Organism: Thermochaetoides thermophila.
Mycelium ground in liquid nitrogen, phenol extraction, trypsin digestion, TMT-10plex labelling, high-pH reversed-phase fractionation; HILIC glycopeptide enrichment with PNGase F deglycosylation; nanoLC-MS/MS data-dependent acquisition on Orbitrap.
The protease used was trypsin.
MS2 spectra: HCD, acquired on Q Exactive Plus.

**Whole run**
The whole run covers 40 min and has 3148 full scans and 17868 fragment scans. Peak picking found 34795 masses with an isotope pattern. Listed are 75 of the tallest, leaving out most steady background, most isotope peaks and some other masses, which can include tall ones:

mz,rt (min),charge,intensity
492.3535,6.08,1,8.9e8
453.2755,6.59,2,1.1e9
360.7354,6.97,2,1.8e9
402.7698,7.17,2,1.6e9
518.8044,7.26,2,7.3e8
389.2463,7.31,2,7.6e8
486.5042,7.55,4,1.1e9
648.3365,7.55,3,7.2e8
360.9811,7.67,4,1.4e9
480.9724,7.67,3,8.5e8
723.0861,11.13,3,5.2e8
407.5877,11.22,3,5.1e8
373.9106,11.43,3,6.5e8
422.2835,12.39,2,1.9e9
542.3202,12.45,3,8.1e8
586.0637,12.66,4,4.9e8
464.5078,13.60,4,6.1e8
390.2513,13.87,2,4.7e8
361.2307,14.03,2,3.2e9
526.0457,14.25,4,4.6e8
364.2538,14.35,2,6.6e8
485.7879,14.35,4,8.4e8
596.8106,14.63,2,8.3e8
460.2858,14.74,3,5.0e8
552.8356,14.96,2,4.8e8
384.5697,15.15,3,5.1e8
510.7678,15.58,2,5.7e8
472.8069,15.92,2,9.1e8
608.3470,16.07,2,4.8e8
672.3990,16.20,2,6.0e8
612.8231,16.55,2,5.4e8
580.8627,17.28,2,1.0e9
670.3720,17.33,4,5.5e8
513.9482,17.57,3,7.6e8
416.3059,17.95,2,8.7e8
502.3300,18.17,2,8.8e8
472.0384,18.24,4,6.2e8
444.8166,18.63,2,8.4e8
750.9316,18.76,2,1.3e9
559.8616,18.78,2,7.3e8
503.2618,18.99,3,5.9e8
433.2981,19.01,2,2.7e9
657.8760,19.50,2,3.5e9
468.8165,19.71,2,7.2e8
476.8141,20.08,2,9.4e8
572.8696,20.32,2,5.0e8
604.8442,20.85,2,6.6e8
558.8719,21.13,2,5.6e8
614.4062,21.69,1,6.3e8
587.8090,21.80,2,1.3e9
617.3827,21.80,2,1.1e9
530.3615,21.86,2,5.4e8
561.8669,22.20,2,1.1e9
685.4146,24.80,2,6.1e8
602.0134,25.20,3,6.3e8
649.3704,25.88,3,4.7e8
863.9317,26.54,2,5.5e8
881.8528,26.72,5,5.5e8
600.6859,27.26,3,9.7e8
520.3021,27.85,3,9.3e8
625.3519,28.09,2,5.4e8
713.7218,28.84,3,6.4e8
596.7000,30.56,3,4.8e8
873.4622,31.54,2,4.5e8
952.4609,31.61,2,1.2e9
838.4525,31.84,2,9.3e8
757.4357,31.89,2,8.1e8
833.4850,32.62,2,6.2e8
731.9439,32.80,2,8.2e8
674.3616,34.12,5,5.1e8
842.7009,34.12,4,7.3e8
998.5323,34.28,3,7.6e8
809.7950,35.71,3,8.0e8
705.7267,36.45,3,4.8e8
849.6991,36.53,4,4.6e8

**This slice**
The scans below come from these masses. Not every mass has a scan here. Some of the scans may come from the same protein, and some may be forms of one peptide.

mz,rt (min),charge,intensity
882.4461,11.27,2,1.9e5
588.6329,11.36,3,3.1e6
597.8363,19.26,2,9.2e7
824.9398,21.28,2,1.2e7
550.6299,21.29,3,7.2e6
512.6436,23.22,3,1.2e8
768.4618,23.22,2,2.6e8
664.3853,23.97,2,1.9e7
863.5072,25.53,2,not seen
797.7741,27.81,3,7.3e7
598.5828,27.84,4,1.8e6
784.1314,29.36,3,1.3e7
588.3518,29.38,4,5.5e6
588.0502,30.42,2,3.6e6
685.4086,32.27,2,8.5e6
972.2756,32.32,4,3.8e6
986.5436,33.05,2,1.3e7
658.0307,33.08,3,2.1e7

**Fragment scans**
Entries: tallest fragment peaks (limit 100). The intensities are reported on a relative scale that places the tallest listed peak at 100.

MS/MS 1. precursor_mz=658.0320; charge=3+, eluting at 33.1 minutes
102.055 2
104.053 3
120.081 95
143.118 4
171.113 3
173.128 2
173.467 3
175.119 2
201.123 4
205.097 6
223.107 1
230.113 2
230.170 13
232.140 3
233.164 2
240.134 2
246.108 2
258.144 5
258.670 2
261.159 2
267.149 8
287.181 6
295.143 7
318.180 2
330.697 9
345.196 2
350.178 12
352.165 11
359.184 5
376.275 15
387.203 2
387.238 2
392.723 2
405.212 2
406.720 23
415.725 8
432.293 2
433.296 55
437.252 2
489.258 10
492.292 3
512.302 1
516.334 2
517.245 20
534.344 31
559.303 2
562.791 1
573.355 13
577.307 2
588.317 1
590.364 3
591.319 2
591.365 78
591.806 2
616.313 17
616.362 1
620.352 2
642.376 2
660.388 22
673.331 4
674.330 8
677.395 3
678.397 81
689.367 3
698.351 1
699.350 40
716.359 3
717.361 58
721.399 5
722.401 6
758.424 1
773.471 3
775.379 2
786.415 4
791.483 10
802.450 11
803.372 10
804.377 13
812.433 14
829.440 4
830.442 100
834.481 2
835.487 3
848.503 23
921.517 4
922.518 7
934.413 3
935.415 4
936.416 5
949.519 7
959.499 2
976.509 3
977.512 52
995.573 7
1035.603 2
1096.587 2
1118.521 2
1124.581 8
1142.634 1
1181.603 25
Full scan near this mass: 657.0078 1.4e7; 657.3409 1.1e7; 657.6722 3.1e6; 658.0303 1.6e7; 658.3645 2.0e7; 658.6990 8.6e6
Peptide call: [TMT6plex]-DGDVTLFFGLSGTGK[TMT6plex]
Probability: 99%
From: Phosphoenolpyruvate carboxykinase (ATP) (CTHT_0044390, G0S935, Chaetomium thermophilum)
Fragment assignments: 120.081 Imm-F, 143.118 internal-GL-CO, 171.113 internal-GL, 173.128 internal-VT-CO, 201.123 internal-VT, 205.097 internal-FG, 230.170 whole tag, 233.164 internal-LF-CO, 240.134 internal-GLS-H2O, 246.108 internal-SGT, 258.144 internal-GLS, 258.670 y3-H2O^2+, 261.159 internal-LF, 267.149 internal-FF-CO, 287.181 y4-H2O^2+, 295.143 internal-FF, 318.180 internal-FGL, 330.697 y5-H2O^2+, 345.196 b1, 352.165 internal-FFG, 376.275 y1, 387.238 y6-H2O^2+, 405.212 internal-FGLS, 433.296 y2, 516.334 y3-H2O, 517.245 b3, 534.344 y3, 573.355 y4-H2O, 588.317 a4, 591.365 y4, 616.313 b4, 660.388 y5-H2O, 678.397 y5, 689.367 a5, 699.350 b5-H2O, 717.361 b5, 773.471 y6-H2O, 791.483 y6, 802.450 a6, 812.433 b6-H2O, 830.442 b6, 848.503 y7, 949.519 a7, 959.499 b7-H2O, 977.512 b7, 995.573 y8, 1096.587 a8, 1124.581 b8, 1142.634 y9, 1181.603 b9
Probable second peptide in the scan: [TMT6plex]-GGSQDEMLSLTQFLGR, 3+, precursor 656.67. Ions: 175.119 y1, 232.140 y2, 492.292 y4, 559.303 b4, 620.352 y5, 674.330 b5, 721.399 y6, 803.372 b6, 834.481 y7, 921.517 y8, 934.413 b7

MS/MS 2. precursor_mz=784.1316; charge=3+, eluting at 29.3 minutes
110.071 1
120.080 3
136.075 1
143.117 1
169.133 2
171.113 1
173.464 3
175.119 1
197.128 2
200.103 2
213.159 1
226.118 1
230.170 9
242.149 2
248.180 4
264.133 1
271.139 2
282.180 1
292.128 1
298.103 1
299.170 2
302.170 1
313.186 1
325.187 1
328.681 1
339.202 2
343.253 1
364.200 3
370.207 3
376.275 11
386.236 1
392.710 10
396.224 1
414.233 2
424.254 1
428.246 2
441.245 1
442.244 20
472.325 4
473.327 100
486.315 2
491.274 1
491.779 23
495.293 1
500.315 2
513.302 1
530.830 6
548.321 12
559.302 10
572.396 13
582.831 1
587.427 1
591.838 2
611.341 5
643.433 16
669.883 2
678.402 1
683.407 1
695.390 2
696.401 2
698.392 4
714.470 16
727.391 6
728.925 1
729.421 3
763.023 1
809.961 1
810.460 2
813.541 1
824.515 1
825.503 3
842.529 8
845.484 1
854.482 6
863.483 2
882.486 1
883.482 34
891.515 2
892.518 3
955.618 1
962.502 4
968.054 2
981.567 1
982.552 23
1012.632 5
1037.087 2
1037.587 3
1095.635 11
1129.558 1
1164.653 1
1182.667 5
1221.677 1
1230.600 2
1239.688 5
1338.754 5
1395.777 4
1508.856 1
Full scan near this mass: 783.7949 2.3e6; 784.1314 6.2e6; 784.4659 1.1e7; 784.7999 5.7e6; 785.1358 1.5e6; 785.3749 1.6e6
Peptide call: [TMT6plex]-NTNPAGVVLSGVGLQAAVPK[TMT6plex]
Probability: 99%
From: AP-1 complex subunit gamma (CTHT_0067850, G0SGW9, Chaetomium thermophilum)
Fragment assignments: 143.117 internal-GL-CO, 169.133 internal-VP-CO, 171.113 internal-GL, 197.128 internal-VP, 200.103 internal-QA, 213.159 internal-VL, 226.118 internal-PAG, 230.170 whole tag, 242.149 internal-LQ, 271.139 internal-QAA, 299.170 internal-GLQ, 313.186 internal-LQA, 325.187 internal-PAGV, 339.202 internal-AAVP, 370.207 internal-GLQA, 376.275 y1, 424.254 internal-PAGVV, 473.327 y2, 559.302 b3, 572.396 y3, 643.433 y4, 714.470 y5, 727.391 b5, 825.503 y6-NH3, 842.529 y6, 883.482 b7, 955.618 y7, 982.552 b8, 1012.632 y8, 1095.635 b9, 1164.653 b10-H2O, 1182.667 b10, 1221.677 b11-H2O, 1239.688 b11, 1338.754 b12, 1395.777 b13, 1508.856 b14

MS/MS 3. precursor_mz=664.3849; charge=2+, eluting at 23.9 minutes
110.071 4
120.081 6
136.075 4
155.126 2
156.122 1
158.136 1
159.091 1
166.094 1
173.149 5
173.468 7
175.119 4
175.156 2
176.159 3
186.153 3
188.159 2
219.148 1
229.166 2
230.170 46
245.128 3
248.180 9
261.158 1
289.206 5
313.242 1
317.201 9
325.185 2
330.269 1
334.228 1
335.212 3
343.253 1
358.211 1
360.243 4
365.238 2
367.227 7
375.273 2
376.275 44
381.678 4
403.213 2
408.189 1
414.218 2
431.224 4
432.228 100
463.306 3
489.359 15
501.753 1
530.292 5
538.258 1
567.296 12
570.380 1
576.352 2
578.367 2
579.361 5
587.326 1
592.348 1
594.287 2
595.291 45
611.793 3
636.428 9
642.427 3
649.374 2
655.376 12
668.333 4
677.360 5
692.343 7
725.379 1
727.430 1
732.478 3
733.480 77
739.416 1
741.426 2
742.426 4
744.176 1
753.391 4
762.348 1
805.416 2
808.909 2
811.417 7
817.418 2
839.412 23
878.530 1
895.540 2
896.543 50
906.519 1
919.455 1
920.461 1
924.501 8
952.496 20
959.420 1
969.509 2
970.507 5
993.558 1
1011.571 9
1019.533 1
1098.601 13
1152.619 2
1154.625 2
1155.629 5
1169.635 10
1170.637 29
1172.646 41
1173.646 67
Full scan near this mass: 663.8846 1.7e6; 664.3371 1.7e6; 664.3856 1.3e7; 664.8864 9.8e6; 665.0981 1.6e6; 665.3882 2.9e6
Peptide call: [TMT6plex]-SDYPFIK[TMT6plex]
Probability: 99%
From: Vesicular-fusion protein SEC18 (CTHT_0006660, G0RYH0, Chaetomium thermophilum)
Fragment assignments: 120.081 Imm-F, 136.075 Imm-Y, 230.170 whole tag, 245.128 internal-PF, 261.158 internal-FI, 289.206 a1, 317.201 b1, 358.211 internal-PFI, 376.275 y1, 408.189 internal-YPF, 414.218 b2-H2O, 432.228 b2, 489.359 y2, 567.296 a3, 595.291 b3, 636.428 y3, 655.376 parent-H2O^2+, 692.343 b4, 733.480 y4, 811.417 a5, 839.412 b5, 896.543 y5, 924.501 a6, 952.496 b6, 993.558 y6-H2O, 1011.571 y6

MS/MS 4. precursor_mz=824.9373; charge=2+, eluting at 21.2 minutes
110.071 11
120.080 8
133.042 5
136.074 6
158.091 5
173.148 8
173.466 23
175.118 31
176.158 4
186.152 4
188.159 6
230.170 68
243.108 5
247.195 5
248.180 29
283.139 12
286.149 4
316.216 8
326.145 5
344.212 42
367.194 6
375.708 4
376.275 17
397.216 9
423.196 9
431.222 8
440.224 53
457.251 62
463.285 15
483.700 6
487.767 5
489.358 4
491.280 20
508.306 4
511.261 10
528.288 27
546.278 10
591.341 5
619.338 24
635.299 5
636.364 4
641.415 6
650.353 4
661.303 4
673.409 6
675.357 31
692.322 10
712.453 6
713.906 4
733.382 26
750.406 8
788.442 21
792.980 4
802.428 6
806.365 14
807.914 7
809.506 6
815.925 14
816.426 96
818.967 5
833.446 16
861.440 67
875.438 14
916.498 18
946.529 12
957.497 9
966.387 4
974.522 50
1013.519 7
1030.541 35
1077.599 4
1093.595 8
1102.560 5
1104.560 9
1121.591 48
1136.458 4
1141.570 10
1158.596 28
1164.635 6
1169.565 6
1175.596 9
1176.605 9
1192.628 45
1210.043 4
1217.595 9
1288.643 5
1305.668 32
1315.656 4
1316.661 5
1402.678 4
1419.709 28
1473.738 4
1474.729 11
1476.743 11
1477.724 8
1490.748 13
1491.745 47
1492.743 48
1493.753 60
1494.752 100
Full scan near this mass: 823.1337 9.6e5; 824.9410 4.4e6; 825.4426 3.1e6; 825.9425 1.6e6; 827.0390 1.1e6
Peptide call: [TMT6plex]-NFQNQIFAPGQR
Probability: 99%
From: Vesicular-fusion protein SEC18 (CTHT_0006660, G0RYH0, Chaetomium thermophilum)
Fragment assignments: 120.080 Imm-F, 158.091 y1-NH3, 175.118 y1, 230.170 whole tag, 243.108 internal-QN, 283.139 internal-PGQ, 286.149 y2-NH3, 316.216 a1, 344.212 b1, 440.224 y4-NH3, 457.251 y4, 463.285 a2, 491.280 b2, 511.261 y5-NH3, 528.288 y5, 591.341 a3, 619.338 b3, 675.357 y6, 733.382 b4, 788.442 y7, 816.426 parent-NH3^2+, 833.446 a5, 861.440 b5, 916.498 y8, 946.529 a6, 957.497 b6-NH3, 974.522 b6, 1013.519 y9-NH3, 1030.541 y9, 1093.595 a7, 1104.560 b7-NH3, 1121.591 b7, 1141.570 y10-NH3, 1158.596 y10, 1164.635 a8, 1175.596 b8-NH3, 1176.605 b8-NH3 M+1, 1192.628 b8, 1288.643 y11-NH3, 1305.668 y11

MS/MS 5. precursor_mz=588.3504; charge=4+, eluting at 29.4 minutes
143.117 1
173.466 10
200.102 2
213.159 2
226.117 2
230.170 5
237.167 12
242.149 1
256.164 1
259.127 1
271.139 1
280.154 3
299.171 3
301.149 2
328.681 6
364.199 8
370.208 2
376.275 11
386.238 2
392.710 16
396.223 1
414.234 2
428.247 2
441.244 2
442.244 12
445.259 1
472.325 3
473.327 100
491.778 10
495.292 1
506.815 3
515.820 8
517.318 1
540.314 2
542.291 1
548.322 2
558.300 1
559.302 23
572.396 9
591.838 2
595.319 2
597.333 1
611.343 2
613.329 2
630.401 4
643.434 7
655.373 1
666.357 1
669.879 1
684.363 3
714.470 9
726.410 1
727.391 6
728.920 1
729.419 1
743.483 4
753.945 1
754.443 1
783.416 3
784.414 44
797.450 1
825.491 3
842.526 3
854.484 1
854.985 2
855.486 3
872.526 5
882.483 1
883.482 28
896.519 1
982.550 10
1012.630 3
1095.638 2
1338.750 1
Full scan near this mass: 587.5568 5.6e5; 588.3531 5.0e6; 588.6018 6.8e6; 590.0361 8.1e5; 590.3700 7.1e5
The same neutral mass as scan 2, in a different charge state and at about the same time. Shared peaks include scan 2's b12, y1, y2, y3, y4, y5, y6 and y8.
Peptide call: [TMT6plex]-NTNPAGVVLSGVGLQAAVPK[TMT6plex]
Probability: 99%
From: AP-1 complex subunit gamma (CTHT_0067850, G0SGW9, Chaetomium thermophilum)
Fragment assignments: 200.102 internal-QA, 213.159 internal-VL, 226.117 internal-PAG, 230.170 whole tag, 237.167 y2^2+, 242.149 internal-LQ, 256.164 internal-GVV, 271.139 internal-QAA, 299.171 internal-GLQ, 301.149 internal-SGVG, 370.208 internal-GLQA, 376.275 y1, 445.259 b2, 473.327 y2, 506.815 y8^2+, 559.302 b3, 572.396 y3, 643.434 y4, 714.470 y5, 727.391 b5, 784.414 b6, 842.526 y6, 855.486 a7, 883.482 b7, 982.550 b8, 1012.630 y8, 1095.638 b9, 1338.750 b12

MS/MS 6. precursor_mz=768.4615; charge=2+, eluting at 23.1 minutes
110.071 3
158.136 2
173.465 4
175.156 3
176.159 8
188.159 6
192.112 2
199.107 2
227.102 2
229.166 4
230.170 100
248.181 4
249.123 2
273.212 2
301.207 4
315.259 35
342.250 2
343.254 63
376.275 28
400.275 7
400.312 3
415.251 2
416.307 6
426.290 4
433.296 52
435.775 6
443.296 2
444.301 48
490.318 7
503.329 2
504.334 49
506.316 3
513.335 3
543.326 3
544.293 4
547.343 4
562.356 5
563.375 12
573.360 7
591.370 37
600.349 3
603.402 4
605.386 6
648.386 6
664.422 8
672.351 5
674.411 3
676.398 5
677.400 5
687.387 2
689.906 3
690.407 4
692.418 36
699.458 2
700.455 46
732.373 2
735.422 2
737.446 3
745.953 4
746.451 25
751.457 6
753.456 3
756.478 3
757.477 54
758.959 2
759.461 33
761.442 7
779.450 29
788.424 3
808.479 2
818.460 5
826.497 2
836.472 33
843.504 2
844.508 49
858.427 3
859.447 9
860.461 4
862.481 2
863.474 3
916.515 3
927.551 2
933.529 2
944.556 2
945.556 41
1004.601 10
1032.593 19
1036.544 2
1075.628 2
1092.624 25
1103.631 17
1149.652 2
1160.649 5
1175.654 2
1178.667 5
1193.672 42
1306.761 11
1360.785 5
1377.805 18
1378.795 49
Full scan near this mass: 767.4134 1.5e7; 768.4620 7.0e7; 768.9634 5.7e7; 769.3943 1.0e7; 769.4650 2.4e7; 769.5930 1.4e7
Peptide call: [TMT6plex]-LTFTSGPVAGK[TMT6plex]
Probability: 99%
From: Cellulase (CTHT_0045500, G0S9D9, Chaetomium thermophilum)
Fragment assignments: 230.170 whole tag, 249.123 internal-TF, 315.259 a1, 343.254 b1, 376.275 y1, 416.307 a2, 426.290 b2-H2O, 433.296 y2, 444.301 b2, 504.334 y3, 563.375 a3, 573.360 b3-H2O, 591.370 b3, 603.402 y4, 664.422 a4, 674.411 b4-H2O, 692.418 b4, 700.455 y5, 751.457 a5, 757.477 y6, 759.461 parent-H2O^2+, 761.442 b5-H2O, 779.450 b5, 808.479 a6, 818.460 b6-H2O, 826.497 y7-H2O, 836.472 b6, 844.508 y7, 927.551 y8-H2O, 933.529 b7, 945.556 y8, 1004.601 a8, 1032.593 b8, 1075.628 a9, 1092.624 y9, 1103.631 b9, 1160.649 b10, 1175.654 y10-H2O, 1193.672 y10

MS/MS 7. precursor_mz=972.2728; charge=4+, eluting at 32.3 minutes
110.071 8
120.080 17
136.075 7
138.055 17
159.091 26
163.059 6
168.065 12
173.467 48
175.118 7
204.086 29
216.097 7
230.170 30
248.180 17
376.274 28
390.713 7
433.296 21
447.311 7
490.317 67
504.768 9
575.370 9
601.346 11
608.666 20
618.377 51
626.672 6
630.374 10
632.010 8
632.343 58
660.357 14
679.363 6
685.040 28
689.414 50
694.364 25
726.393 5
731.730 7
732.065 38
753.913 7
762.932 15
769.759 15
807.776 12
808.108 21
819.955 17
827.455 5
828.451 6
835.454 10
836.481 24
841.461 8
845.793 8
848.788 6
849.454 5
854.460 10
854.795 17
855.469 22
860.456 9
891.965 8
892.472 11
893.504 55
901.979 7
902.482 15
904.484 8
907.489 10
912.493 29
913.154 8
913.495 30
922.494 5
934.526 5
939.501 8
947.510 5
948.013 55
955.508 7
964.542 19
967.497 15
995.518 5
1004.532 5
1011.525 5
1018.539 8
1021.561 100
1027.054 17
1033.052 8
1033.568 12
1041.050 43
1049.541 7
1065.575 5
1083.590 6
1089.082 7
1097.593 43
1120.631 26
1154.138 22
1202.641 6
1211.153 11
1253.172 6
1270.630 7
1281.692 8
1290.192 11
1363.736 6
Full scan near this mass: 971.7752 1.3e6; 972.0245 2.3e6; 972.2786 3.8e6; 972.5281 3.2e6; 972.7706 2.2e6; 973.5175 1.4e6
Peptide call: [TMT6plex]-MLADK[TMT6plex]IEQHNANAWLLNTGWVGAGFAQGGK[TMT6plex] at M+1
Probability: 98%
From: Phosphoenolpyruvate carboxykinase (ATP) (CTHT_0044390, G0S935, Chaetomium thermophilum)
Fragment assignments: 110.071 Imm-H, 120.080 Imm-F, 159.091 Imm-W, 216.097 internal-NT, 230.170 whole tag, 376.274 y1, 433.296 y2, 490.317 y3, 601.346 y4-NH3, 608.666 b12^3+, 618.377 y4, 630.374 b7^2+, 632.343 b13^3+, 660.357 b4, 689.414 y5, 694.364 b14^3+, 732.065 b15^3+, 762.932 b9^2+, 769.759 b16^3+, 807.776 b17^3+, 808.108 b17^3+ M+1, 819.955 b10^2+, 836.481 y6, 841.461 b18^3+, 855.469 b11^2+, 860.456 b19^3+, 893.504 y7, 912.493 b12^2+, 922.494 b20^3+, 939.501 b13-NH3^2+, 947.510 y8-NH3, 948.013 b13^2+, 955.508 b21^3+, 964.542 y8, 1004.532 y9-NH3, 1021.561 y9, 1041.050 b14^2+, 1089.082 b15-NH3^2+, 1097.593 b15^2+, 1120.631 y10, 1154.138 b16^2+, 1202.641 b17-NH3^2+, 1211.153 b17^2+, 1253.172 b18-NH3^2+, 1290.192 b19^2+, 1363.736 y12

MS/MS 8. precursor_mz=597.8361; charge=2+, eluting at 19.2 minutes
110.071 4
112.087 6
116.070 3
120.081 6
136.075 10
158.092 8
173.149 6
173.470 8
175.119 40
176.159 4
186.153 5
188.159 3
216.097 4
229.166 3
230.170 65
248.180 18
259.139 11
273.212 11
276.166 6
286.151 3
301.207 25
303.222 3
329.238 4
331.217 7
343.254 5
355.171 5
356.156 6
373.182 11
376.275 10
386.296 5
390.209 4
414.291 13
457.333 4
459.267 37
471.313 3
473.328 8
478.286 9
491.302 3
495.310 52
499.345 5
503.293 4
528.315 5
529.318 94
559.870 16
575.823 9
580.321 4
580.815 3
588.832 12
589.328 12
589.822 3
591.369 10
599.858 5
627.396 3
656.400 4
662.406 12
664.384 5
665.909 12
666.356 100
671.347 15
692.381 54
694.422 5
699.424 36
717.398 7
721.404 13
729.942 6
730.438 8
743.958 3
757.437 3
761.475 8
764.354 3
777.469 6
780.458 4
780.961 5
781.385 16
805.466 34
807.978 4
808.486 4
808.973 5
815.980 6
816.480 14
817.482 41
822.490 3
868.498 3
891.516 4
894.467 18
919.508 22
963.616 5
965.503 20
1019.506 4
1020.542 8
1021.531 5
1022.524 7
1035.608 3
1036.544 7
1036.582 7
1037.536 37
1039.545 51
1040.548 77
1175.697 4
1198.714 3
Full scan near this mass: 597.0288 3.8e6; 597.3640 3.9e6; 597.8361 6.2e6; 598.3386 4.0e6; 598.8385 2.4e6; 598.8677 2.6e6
Peptide call: [TMT6plex]-AIDYLNTR
Probability: 99%
From: Phosphoenolpyruvate carboxykinase (ATP) (CTHT_0044390, G0S935, Chaetomium thermophilum)
Fragment assignments: 112.087 Imm-R-NH3, 136.075 Imm-Y, 158.092 y1-NH3, 175.119 y1, 230.170 whole tag, 259.139 y2-NH3, 273.212 a1, 276.166 y2, 301.207 b1, 373.182 y3-NH3, 386.296 a2, 390.209 y3, 414.291 b2, 503.293 y4, 529.318 b3, 588.832 parent-H2O^2+, 589.328 parent-NH3^2+, 664.384 a4, 666.356 y5, 692.381 b4, 764.354 y6-NH3, 777.469 a5, 781.385 y6, 805.466 b5, 891.516 a6, 894.467 y7, 919.508 b6

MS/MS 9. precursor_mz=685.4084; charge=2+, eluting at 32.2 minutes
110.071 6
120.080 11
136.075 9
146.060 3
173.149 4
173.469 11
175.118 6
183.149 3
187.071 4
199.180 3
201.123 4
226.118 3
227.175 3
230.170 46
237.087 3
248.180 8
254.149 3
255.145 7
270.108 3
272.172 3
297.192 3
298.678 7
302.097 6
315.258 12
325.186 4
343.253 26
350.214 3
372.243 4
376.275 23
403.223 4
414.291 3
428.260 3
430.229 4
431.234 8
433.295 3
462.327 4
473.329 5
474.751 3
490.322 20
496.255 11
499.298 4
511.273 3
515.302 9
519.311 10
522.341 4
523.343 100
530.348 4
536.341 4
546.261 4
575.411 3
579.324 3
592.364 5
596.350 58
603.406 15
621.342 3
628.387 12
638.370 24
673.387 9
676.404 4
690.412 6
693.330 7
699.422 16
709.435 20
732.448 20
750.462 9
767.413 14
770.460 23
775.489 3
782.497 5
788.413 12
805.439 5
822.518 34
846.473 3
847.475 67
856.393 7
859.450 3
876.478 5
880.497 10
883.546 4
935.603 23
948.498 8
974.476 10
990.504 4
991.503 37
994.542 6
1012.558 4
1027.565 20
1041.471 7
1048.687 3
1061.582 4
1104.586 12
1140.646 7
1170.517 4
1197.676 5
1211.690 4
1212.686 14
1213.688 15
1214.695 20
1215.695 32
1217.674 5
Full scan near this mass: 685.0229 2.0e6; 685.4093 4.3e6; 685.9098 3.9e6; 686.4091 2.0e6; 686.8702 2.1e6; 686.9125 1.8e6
Peptide call: [TMT6plex]-LFLEN[Deamidated]FK[TMT6plex]
Probability: 99%
From: Phosphoenolpyruvate carboxykinase (ATP) (CTHT_0044390, G0S935, Chaetomium thermophilum)
Fragment assignments: 120.080 Imm-F, 230.170 whole tag, 315.258 a1, 343.253 b1, 376.275 y1, 462.327 a2, 490.322 b2, 523.343 y2, 575.411 a3, 603.406 b3, 621.342 y3-NH3, 638.370 y3, 676.404 parent-H2O^2+, 732.448 b4, 767.413 y4, 847.475 b5, 880.497 y5, 994.542 b6, 1027.565 y6

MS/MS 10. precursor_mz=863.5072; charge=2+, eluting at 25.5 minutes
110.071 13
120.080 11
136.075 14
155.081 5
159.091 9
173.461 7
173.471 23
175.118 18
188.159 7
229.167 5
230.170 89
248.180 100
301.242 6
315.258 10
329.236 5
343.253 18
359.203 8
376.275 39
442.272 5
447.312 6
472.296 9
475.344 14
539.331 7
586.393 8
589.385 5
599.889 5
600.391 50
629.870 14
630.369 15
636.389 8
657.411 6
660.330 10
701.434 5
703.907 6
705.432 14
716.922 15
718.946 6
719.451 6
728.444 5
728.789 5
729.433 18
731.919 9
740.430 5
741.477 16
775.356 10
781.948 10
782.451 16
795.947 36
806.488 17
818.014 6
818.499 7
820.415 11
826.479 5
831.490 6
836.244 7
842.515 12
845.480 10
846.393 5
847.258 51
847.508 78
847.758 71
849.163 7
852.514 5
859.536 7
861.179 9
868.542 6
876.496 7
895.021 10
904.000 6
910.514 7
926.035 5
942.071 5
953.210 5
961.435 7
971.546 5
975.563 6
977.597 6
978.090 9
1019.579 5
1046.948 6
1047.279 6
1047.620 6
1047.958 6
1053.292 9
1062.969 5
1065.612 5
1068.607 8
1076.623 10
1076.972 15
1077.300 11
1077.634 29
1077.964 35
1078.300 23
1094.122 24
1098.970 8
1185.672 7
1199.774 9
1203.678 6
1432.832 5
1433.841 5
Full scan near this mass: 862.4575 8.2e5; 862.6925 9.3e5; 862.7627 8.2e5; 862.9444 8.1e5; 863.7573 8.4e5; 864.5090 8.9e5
Peptide call: none found

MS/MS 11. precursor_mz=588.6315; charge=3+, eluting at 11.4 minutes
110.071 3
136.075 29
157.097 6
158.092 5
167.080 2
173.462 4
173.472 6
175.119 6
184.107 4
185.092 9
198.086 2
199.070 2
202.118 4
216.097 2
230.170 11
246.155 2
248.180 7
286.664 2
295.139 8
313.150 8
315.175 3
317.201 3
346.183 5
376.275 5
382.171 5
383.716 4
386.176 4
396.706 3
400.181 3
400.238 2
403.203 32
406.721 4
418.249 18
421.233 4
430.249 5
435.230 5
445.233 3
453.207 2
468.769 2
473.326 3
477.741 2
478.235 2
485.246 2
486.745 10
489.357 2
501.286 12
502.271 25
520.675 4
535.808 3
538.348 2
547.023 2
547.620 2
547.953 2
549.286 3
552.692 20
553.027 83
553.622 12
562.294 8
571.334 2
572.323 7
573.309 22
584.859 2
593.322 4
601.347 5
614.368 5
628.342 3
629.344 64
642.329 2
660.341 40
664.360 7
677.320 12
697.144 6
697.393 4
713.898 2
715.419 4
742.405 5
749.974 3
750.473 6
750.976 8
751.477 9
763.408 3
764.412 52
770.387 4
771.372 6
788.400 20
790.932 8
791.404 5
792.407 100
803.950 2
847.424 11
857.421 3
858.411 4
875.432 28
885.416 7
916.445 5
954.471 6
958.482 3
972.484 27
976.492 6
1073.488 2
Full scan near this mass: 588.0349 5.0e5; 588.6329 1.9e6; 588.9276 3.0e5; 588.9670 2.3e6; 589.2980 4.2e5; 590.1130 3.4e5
Peptide call: [TMT6plex]-STPGGYPSQSAVGGGGR
Probability: 99%
From: Vesicular-fusion protein SEC18 (CTHT_0006660, G0RYH0, Chaetomium thermophilum)
Fragment assignments: 136.075 Imm-Y, 157.097 internal-VG, 158.092 y1-NH3, 167.080 internal-PS-H2O, 175.119 y1, 185.092 internal-PS, 198.086 internal-SQ-H2O, 216.097 internal-SQ, 230.170 whole tag, 295.139 internal-PSQ-H2O, 313.150 internal-PSQ, 317.201 b1, 346.183 y4, 386.176 y5-NH3, 400.181 internal-PSQS, 400.238 b2-H2O, 403.203 y5, 418.249 b2, 477.741 y11-H2O^2+, 478.235 y11-NH3^2+, 485.246 y6-NH3, 486.745 y11^2+, 502.271 y6, 572.323 b4, 573.309 y7, 601.347 a5, 629.344 b5, 642.329 y8-H2O, 660.341 y8, 764.412 a6, 770.387 y9-H2O, 771.372 y9-NH3, 788.400 y9, 792.407 b6, 857.421 y10-H2O, 858.411 y10-NH3, 875.432 y10, 954.471 y11-H2O, 958.482 b8-H2O, 972.484 y11, 976.492 b8

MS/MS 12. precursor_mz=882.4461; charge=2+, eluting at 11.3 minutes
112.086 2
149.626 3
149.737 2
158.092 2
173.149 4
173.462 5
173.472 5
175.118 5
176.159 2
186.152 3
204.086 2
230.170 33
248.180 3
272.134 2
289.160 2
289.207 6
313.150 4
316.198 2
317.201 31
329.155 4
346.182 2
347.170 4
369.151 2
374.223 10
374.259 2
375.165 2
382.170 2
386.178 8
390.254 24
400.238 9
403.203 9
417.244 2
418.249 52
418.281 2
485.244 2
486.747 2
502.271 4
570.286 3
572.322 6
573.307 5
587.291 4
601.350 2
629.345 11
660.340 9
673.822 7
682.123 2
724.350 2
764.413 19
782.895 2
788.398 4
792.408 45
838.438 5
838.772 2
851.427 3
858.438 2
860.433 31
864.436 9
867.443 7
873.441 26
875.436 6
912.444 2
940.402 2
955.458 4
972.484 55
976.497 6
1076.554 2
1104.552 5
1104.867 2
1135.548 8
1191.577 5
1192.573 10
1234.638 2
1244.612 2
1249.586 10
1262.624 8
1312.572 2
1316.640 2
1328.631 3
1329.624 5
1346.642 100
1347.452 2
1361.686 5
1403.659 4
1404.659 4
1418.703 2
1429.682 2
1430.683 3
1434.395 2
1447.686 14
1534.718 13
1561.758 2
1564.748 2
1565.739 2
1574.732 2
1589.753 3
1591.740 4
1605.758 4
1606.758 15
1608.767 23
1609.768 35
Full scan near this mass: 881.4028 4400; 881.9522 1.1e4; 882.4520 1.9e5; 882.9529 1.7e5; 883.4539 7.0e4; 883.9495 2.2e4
The same neutral mass as scan 11, at another charge and at about the same time. Shared peaks include that scan's y5, y6, y7, y8, y9, y10, y11 and y11^2+.
Peptide call: [TMT6plex]-STPGGYPSQSAVGGGGR
Probability: 99%
From: Vesicular-fusion protein SEC18 (CTHT_0006660, G0RYH0, Chaetomium thermophilum)
Fragment assignments: 112.086 Imm-R-NH3, 158.092 y1-NH3, 175.118 y1, 230.170 whole tag, 272.134 y3-NH3, 289.160 y3, 289.207 a1, 313.150 internal-PSQ, 317.201 b1, 329.155 y4-NH3, 346.182 y4, 375.165 internal-PGGY, 386.178 y5-NH3, 390.254 a2, 400.238 b2-H2O, 403.203 y5, 418.249 b2, 485.244 y6-NH3, 486.747 y11^2+, 502.271 y6, 570.286 internal-PSQSAV, 572.322 b4, 573.307 y7, 601.350 a5, 629.345 b5, 660.340 y8, 673.822 y15^2+, 724.350 y16^2+, 764.413 a6, 788.398 y9, 792.408 b6, 873.441 parent-H2O^2+, 875.436 y10, 955.458 y11-NH3, 972.484 y11, 976.497 b8, 1076.554 a9, 1104.552 b9, 1135.548 y12, 1191.577 b10, 1192.573 y13, 1244.612 b11-H2O, 1249.586 y14, 1262.624 b11, 1328.631 y15-H2O, 1329.624 y15-NH3, 1346.642 y15, 1361.686 b12, 1418.703 b13, 1429.682 y16-H2O, 1430.683 y16-H2O M+1, 1447.686 y16, 1589.753 b16

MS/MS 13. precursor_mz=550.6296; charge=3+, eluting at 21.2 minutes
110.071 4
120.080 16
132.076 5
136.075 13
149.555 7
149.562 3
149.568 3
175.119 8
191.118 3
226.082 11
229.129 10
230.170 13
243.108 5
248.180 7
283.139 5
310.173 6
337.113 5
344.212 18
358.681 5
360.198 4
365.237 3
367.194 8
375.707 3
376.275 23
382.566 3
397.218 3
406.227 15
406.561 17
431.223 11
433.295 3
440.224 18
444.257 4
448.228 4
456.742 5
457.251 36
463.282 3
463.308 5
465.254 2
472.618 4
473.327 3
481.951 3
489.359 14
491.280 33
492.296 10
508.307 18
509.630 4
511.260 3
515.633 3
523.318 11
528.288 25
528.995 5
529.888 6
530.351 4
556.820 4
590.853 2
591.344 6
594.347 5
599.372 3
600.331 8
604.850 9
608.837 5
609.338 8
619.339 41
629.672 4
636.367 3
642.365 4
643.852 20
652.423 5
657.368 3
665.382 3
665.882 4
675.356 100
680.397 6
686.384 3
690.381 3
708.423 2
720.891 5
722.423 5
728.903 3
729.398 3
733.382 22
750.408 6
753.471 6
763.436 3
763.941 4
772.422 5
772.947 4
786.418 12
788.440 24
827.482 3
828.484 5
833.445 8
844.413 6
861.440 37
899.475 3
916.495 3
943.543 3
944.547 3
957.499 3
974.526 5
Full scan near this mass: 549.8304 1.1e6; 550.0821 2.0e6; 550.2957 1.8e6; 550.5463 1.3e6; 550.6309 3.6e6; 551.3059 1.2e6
Peptide call: [TMT6plex]-NFQNQIFAPGQR at M+1
Probability: 99%
From: Vesicular-fusion protein SEC18 (CTHT_0006660, G0RYH0, Chaetomium thermophilum)
Fragment assignments: 120.080 Imm-F, 175.119 y1, 229.129 y4^2+, 230.170 whole tag, 243.108 internal-QN, 283.139 internal-PGQ, 344.212 b1, 360.198 y3, 440.224 y4-NH3, 457.251 y4, 463.282 a2, 491.280 b2, 511.260 y5-NH3, 528.288 y5, 591.344 a3, 619.339 b3, 675.356 y6, 733.382 b4, 788.440 y7, 833.445 a5, 844.413 b5-NH3, 861.440 b5, 899.475 y8-NH3, 916.495 y8, 957.499 b6-NH3, 974.526 b6

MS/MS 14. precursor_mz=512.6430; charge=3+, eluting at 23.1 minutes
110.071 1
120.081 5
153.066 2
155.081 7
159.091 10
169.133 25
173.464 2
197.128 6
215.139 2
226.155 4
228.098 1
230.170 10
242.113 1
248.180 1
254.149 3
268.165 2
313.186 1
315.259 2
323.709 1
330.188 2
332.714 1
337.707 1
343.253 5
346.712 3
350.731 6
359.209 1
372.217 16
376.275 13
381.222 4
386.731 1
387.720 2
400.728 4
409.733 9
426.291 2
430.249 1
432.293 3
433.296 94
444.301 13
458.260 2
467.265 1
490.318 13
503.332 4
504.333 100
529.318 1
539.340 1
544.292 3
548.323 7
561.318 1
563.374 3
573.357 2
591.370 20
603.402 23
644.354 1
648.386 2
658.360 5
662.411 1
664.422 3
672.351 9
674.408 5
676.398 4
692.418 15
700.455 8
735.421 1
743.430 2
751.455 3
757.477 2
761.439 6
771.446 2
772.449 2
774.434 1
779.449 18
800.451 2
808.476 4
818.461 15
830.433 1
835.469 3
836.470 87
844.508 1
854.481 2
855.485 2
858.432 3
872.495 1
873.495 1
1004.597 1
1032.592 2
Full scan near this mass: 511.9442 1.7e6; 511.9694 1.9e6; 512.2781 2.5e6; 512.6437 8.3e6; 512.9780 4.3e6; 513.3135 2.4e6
The same neutral mass as scan 6, in a different charge state and at about the same time. Shared peaks include scan 6's b8, y1, y2, y3, y4, y5, y6 and y7.
Peptide call: [TMT6plex]-LTFTSGPVAGK[TMT6plex]
Probability: 99%
From: Cellulase (CTHT_0045500, G0S9D9, Chaetomium thermophilum)
Fragment assignments: 120.081 Imm-F, 155.081 internal-GP, 169.133 internal-PV-CO, 197.128 internal-PV, 230.170 whole tag, 242.113 internal-SGP, 254.149 internal-GPV, 268.165 internal-PVA, 315.259 a1, 343.253 b1, 350.731 y5^2+, 376.275 y1, 426.291 b2-H2O, 433.296 y2, 444.301 b2, 504.333 y3, 563.374 a3, 573.357 b3-H2O, 591.370 b3, 603.402 y4, 664.422 a4, 674.408 b4-H2O, 692.418 b4, 700.455 y5, 751.455 a5, 757.477 y6, 761.439 b5-H2O, 779.449 b5, 808.476 a6, 818.461 b6-H2O, 836.470 b6, 844.508 y7, 1004.597 a8, 1032.592 b8

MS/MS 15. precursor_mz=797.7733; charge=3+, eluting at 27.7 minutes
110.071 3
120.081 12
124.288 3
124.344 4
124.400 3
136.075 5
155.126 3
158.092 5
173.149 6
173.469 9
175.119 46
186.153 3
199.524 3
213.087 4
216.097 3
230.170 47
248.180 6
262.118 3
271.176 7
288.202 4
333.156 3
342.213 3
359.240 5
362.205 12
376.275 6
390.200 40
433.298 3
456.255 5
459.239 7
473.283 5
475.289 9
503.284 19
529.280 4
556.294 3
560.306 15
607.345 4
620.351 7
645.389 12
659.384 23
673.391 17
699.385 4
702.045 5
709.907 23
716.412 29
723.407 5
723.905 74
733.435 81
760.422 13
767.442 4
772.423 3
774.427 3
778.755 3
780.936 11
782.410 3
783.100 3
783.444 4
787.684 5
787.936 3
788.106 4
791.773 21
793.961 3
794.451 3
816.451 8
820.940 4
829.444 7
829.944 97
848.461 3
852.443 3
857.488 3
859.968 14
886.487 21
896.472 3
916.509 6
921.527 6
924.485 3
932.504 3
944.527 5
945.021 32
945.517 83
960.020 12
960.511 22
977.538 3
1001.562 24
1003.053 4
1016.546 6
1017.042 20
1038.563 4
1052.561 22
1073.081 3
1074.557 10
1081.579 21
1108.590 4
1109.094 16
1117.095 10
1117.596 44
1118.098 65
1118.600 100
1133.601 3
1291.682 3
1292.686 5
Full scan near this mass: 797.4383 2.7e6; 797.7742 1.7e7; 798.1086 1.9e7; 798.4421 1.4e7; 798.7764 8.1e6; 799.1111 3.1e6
Peptide call: [TMT6plex]-C[Carbamidomethyl]IGLSAEK[TMT6plex]EPDIFNAIR
Probability: 99%
From: Phosphoenolpyruvate carboxykinase (ATP) (CTHT_0044390, G0S935, Chaetomium thermophilum)
Fragment assignments: 120.081 Imm-F, 158.092 y1-NH3, 175.119 y1, 213.087 internal-PD, 230.170 whole tag, 262.118 internal-FN, 271.176 y2-NH3, 288.202 y2, 333.156 internal-FNA, 342.213 y3-NH3, 359.240 y3, 362.205 a1, 390.200 b1, 456.255 y4-NH3, 473.283 y4, 475.289 a2, 503.284 b2, 560.306 b3, 620.351 y5, 659.384 b8^2+, 673.391 b4, 699.385 internal-K[TMT6plex]EPD, 716.412 y10^2+, 723.905 b9^2+, 733.435 y6, 760.422 b5, 780.936 y11^2+, 791.773 parent-H2O^3+, 816.451 y12^2+, 820.940 b11-H2O^2+, 829.944 b11^2+, 848.461 y7, 859.968 y13^2+, 886.487 b12^2+, 916.509 y14^2+, 932.504 a7, 945.021 y15^2+, 945.517 y8, 960.020 b13^2+, 960.511 b7, 1001.562 y16^2+, 1017.042 b14^2+, 1052.561 b15^2+, 1074.557 y9, 1109.094 b16^2+

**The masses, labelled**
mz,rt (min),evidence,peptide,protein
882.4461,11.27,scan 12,[TMT6plex]-STPGGYPSQSAVGGGGR,Vesicular-fusion protein SEC18 (G0RYH0)
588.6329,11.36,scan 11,[TMT6plex]-STPGGYPSQSAVGGGGR,Vesicular-fusion protein SEC18 (G0RYH0)
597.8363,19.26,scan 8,[TMT6plex]-AIDYLNTR,Phosphoenolpyruvate carboxykinase (ATP) (G0S935)
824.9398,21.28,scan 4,[TMT6plex]-NFQNQIFAPGQR,Vesicular-fusion protein SEC18 (G0RYH0)
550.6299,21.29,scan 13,[TMT6plex]-NFQNQIFAPGQR at M+1,Vesicular-fusion protein SEC18 (G0RYH0)
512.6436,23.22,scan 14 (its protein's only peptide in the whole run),[TMT6plex]-LTFTSGPVAGK[TMT6plex],Cellulase (G0S9D9) (rests on one peptide)
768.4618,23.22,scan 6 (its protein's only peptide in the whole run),[TMT6plex]-LTFTSGPVAGK[TMT6plex],Cellulase (G0S9D9) (rests on one peptide)
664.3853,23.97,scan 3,[TMT6plex]-SDYPFIK[TMT6plex],Vesicular-fusion protein SEC18 (G0RYH0)
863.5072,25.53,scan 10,unassigned,-
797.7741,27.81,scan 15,[TMT6plex]-C[Carbamidomethyl]IGLSAEK[TMT6plex]EPDIFNAIR,Phosphoenolpyruvate carboxykinase (ATP) (G0S935)
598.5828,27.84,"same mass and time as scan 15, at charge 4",[TMT6plex]-C[Carbamidomethyl]IGLSAEK[TMT6plex]EPDIFNAIR,Phosphoenolpyruvate carboxykinase (ATP) (G0S935)
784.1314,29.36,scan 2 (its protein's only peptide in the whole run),[TMT6plex]-NTNPAGVVLSGVGLQAAVPK[TMT6plex],AP-1 complex subunit gamma (G0SGW9) (rests on one peptide)
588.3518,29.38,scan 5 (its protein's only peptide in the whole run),[TMT6plex]-NTNPAGVVLSGVGLQAAVPK[TMT6plex],AP-1 complex subunit gamma (G0SGW9) (rests on one peptide)
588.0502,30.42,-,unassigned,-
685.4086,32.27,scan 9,[TMT6plex]-LFLEN[Deamidated]FK[TMT6plex],Phosphoenolpyruvate carboxykinase (ATP) (G0S935)
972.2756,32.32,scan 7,[TMT6plex]-MLADK[TMT6plex]IEQHNANAWLLNTGWVGAGFAQGGK[TMT6plex] at M+1,Phosphoenolpyruvate carboxykinase (ATP) (G0S935)
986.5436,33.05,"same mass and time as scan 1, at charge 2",[TMT6plex]-DGDVTLFFGLSGTGK[TMT6plex],Phosphoenolpyruvate carboxykinase (ATP) (G0S935)
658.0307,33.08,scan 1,[TMT6plex]-DGDVTLFFGLSGTGK[TMT6plex],Phosphoenolpyruvate carboxykinase (ATP) (G0S935)

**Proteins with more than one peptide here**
- Scans 1, 7, 8, 9 and 15: 5 peptides of Phosphoenolpyruvate carboxykinase (ATP) (CTHT_0044390, G0S935, Chaetomium thermophilum). These scans cover residues 156-163, 288-302, 337-353, 473-502 and 571-577 of its 594 residues.
- Scans 3, 4, 11, 12 and 13: 3 peptides of Vesicular-fusion protein SEC18 (CTHT_0006660, G0RYH0, Chaetomium thermophilum). These scans cover residues 101-117, 251-262 and 685-691 of its 900 residues.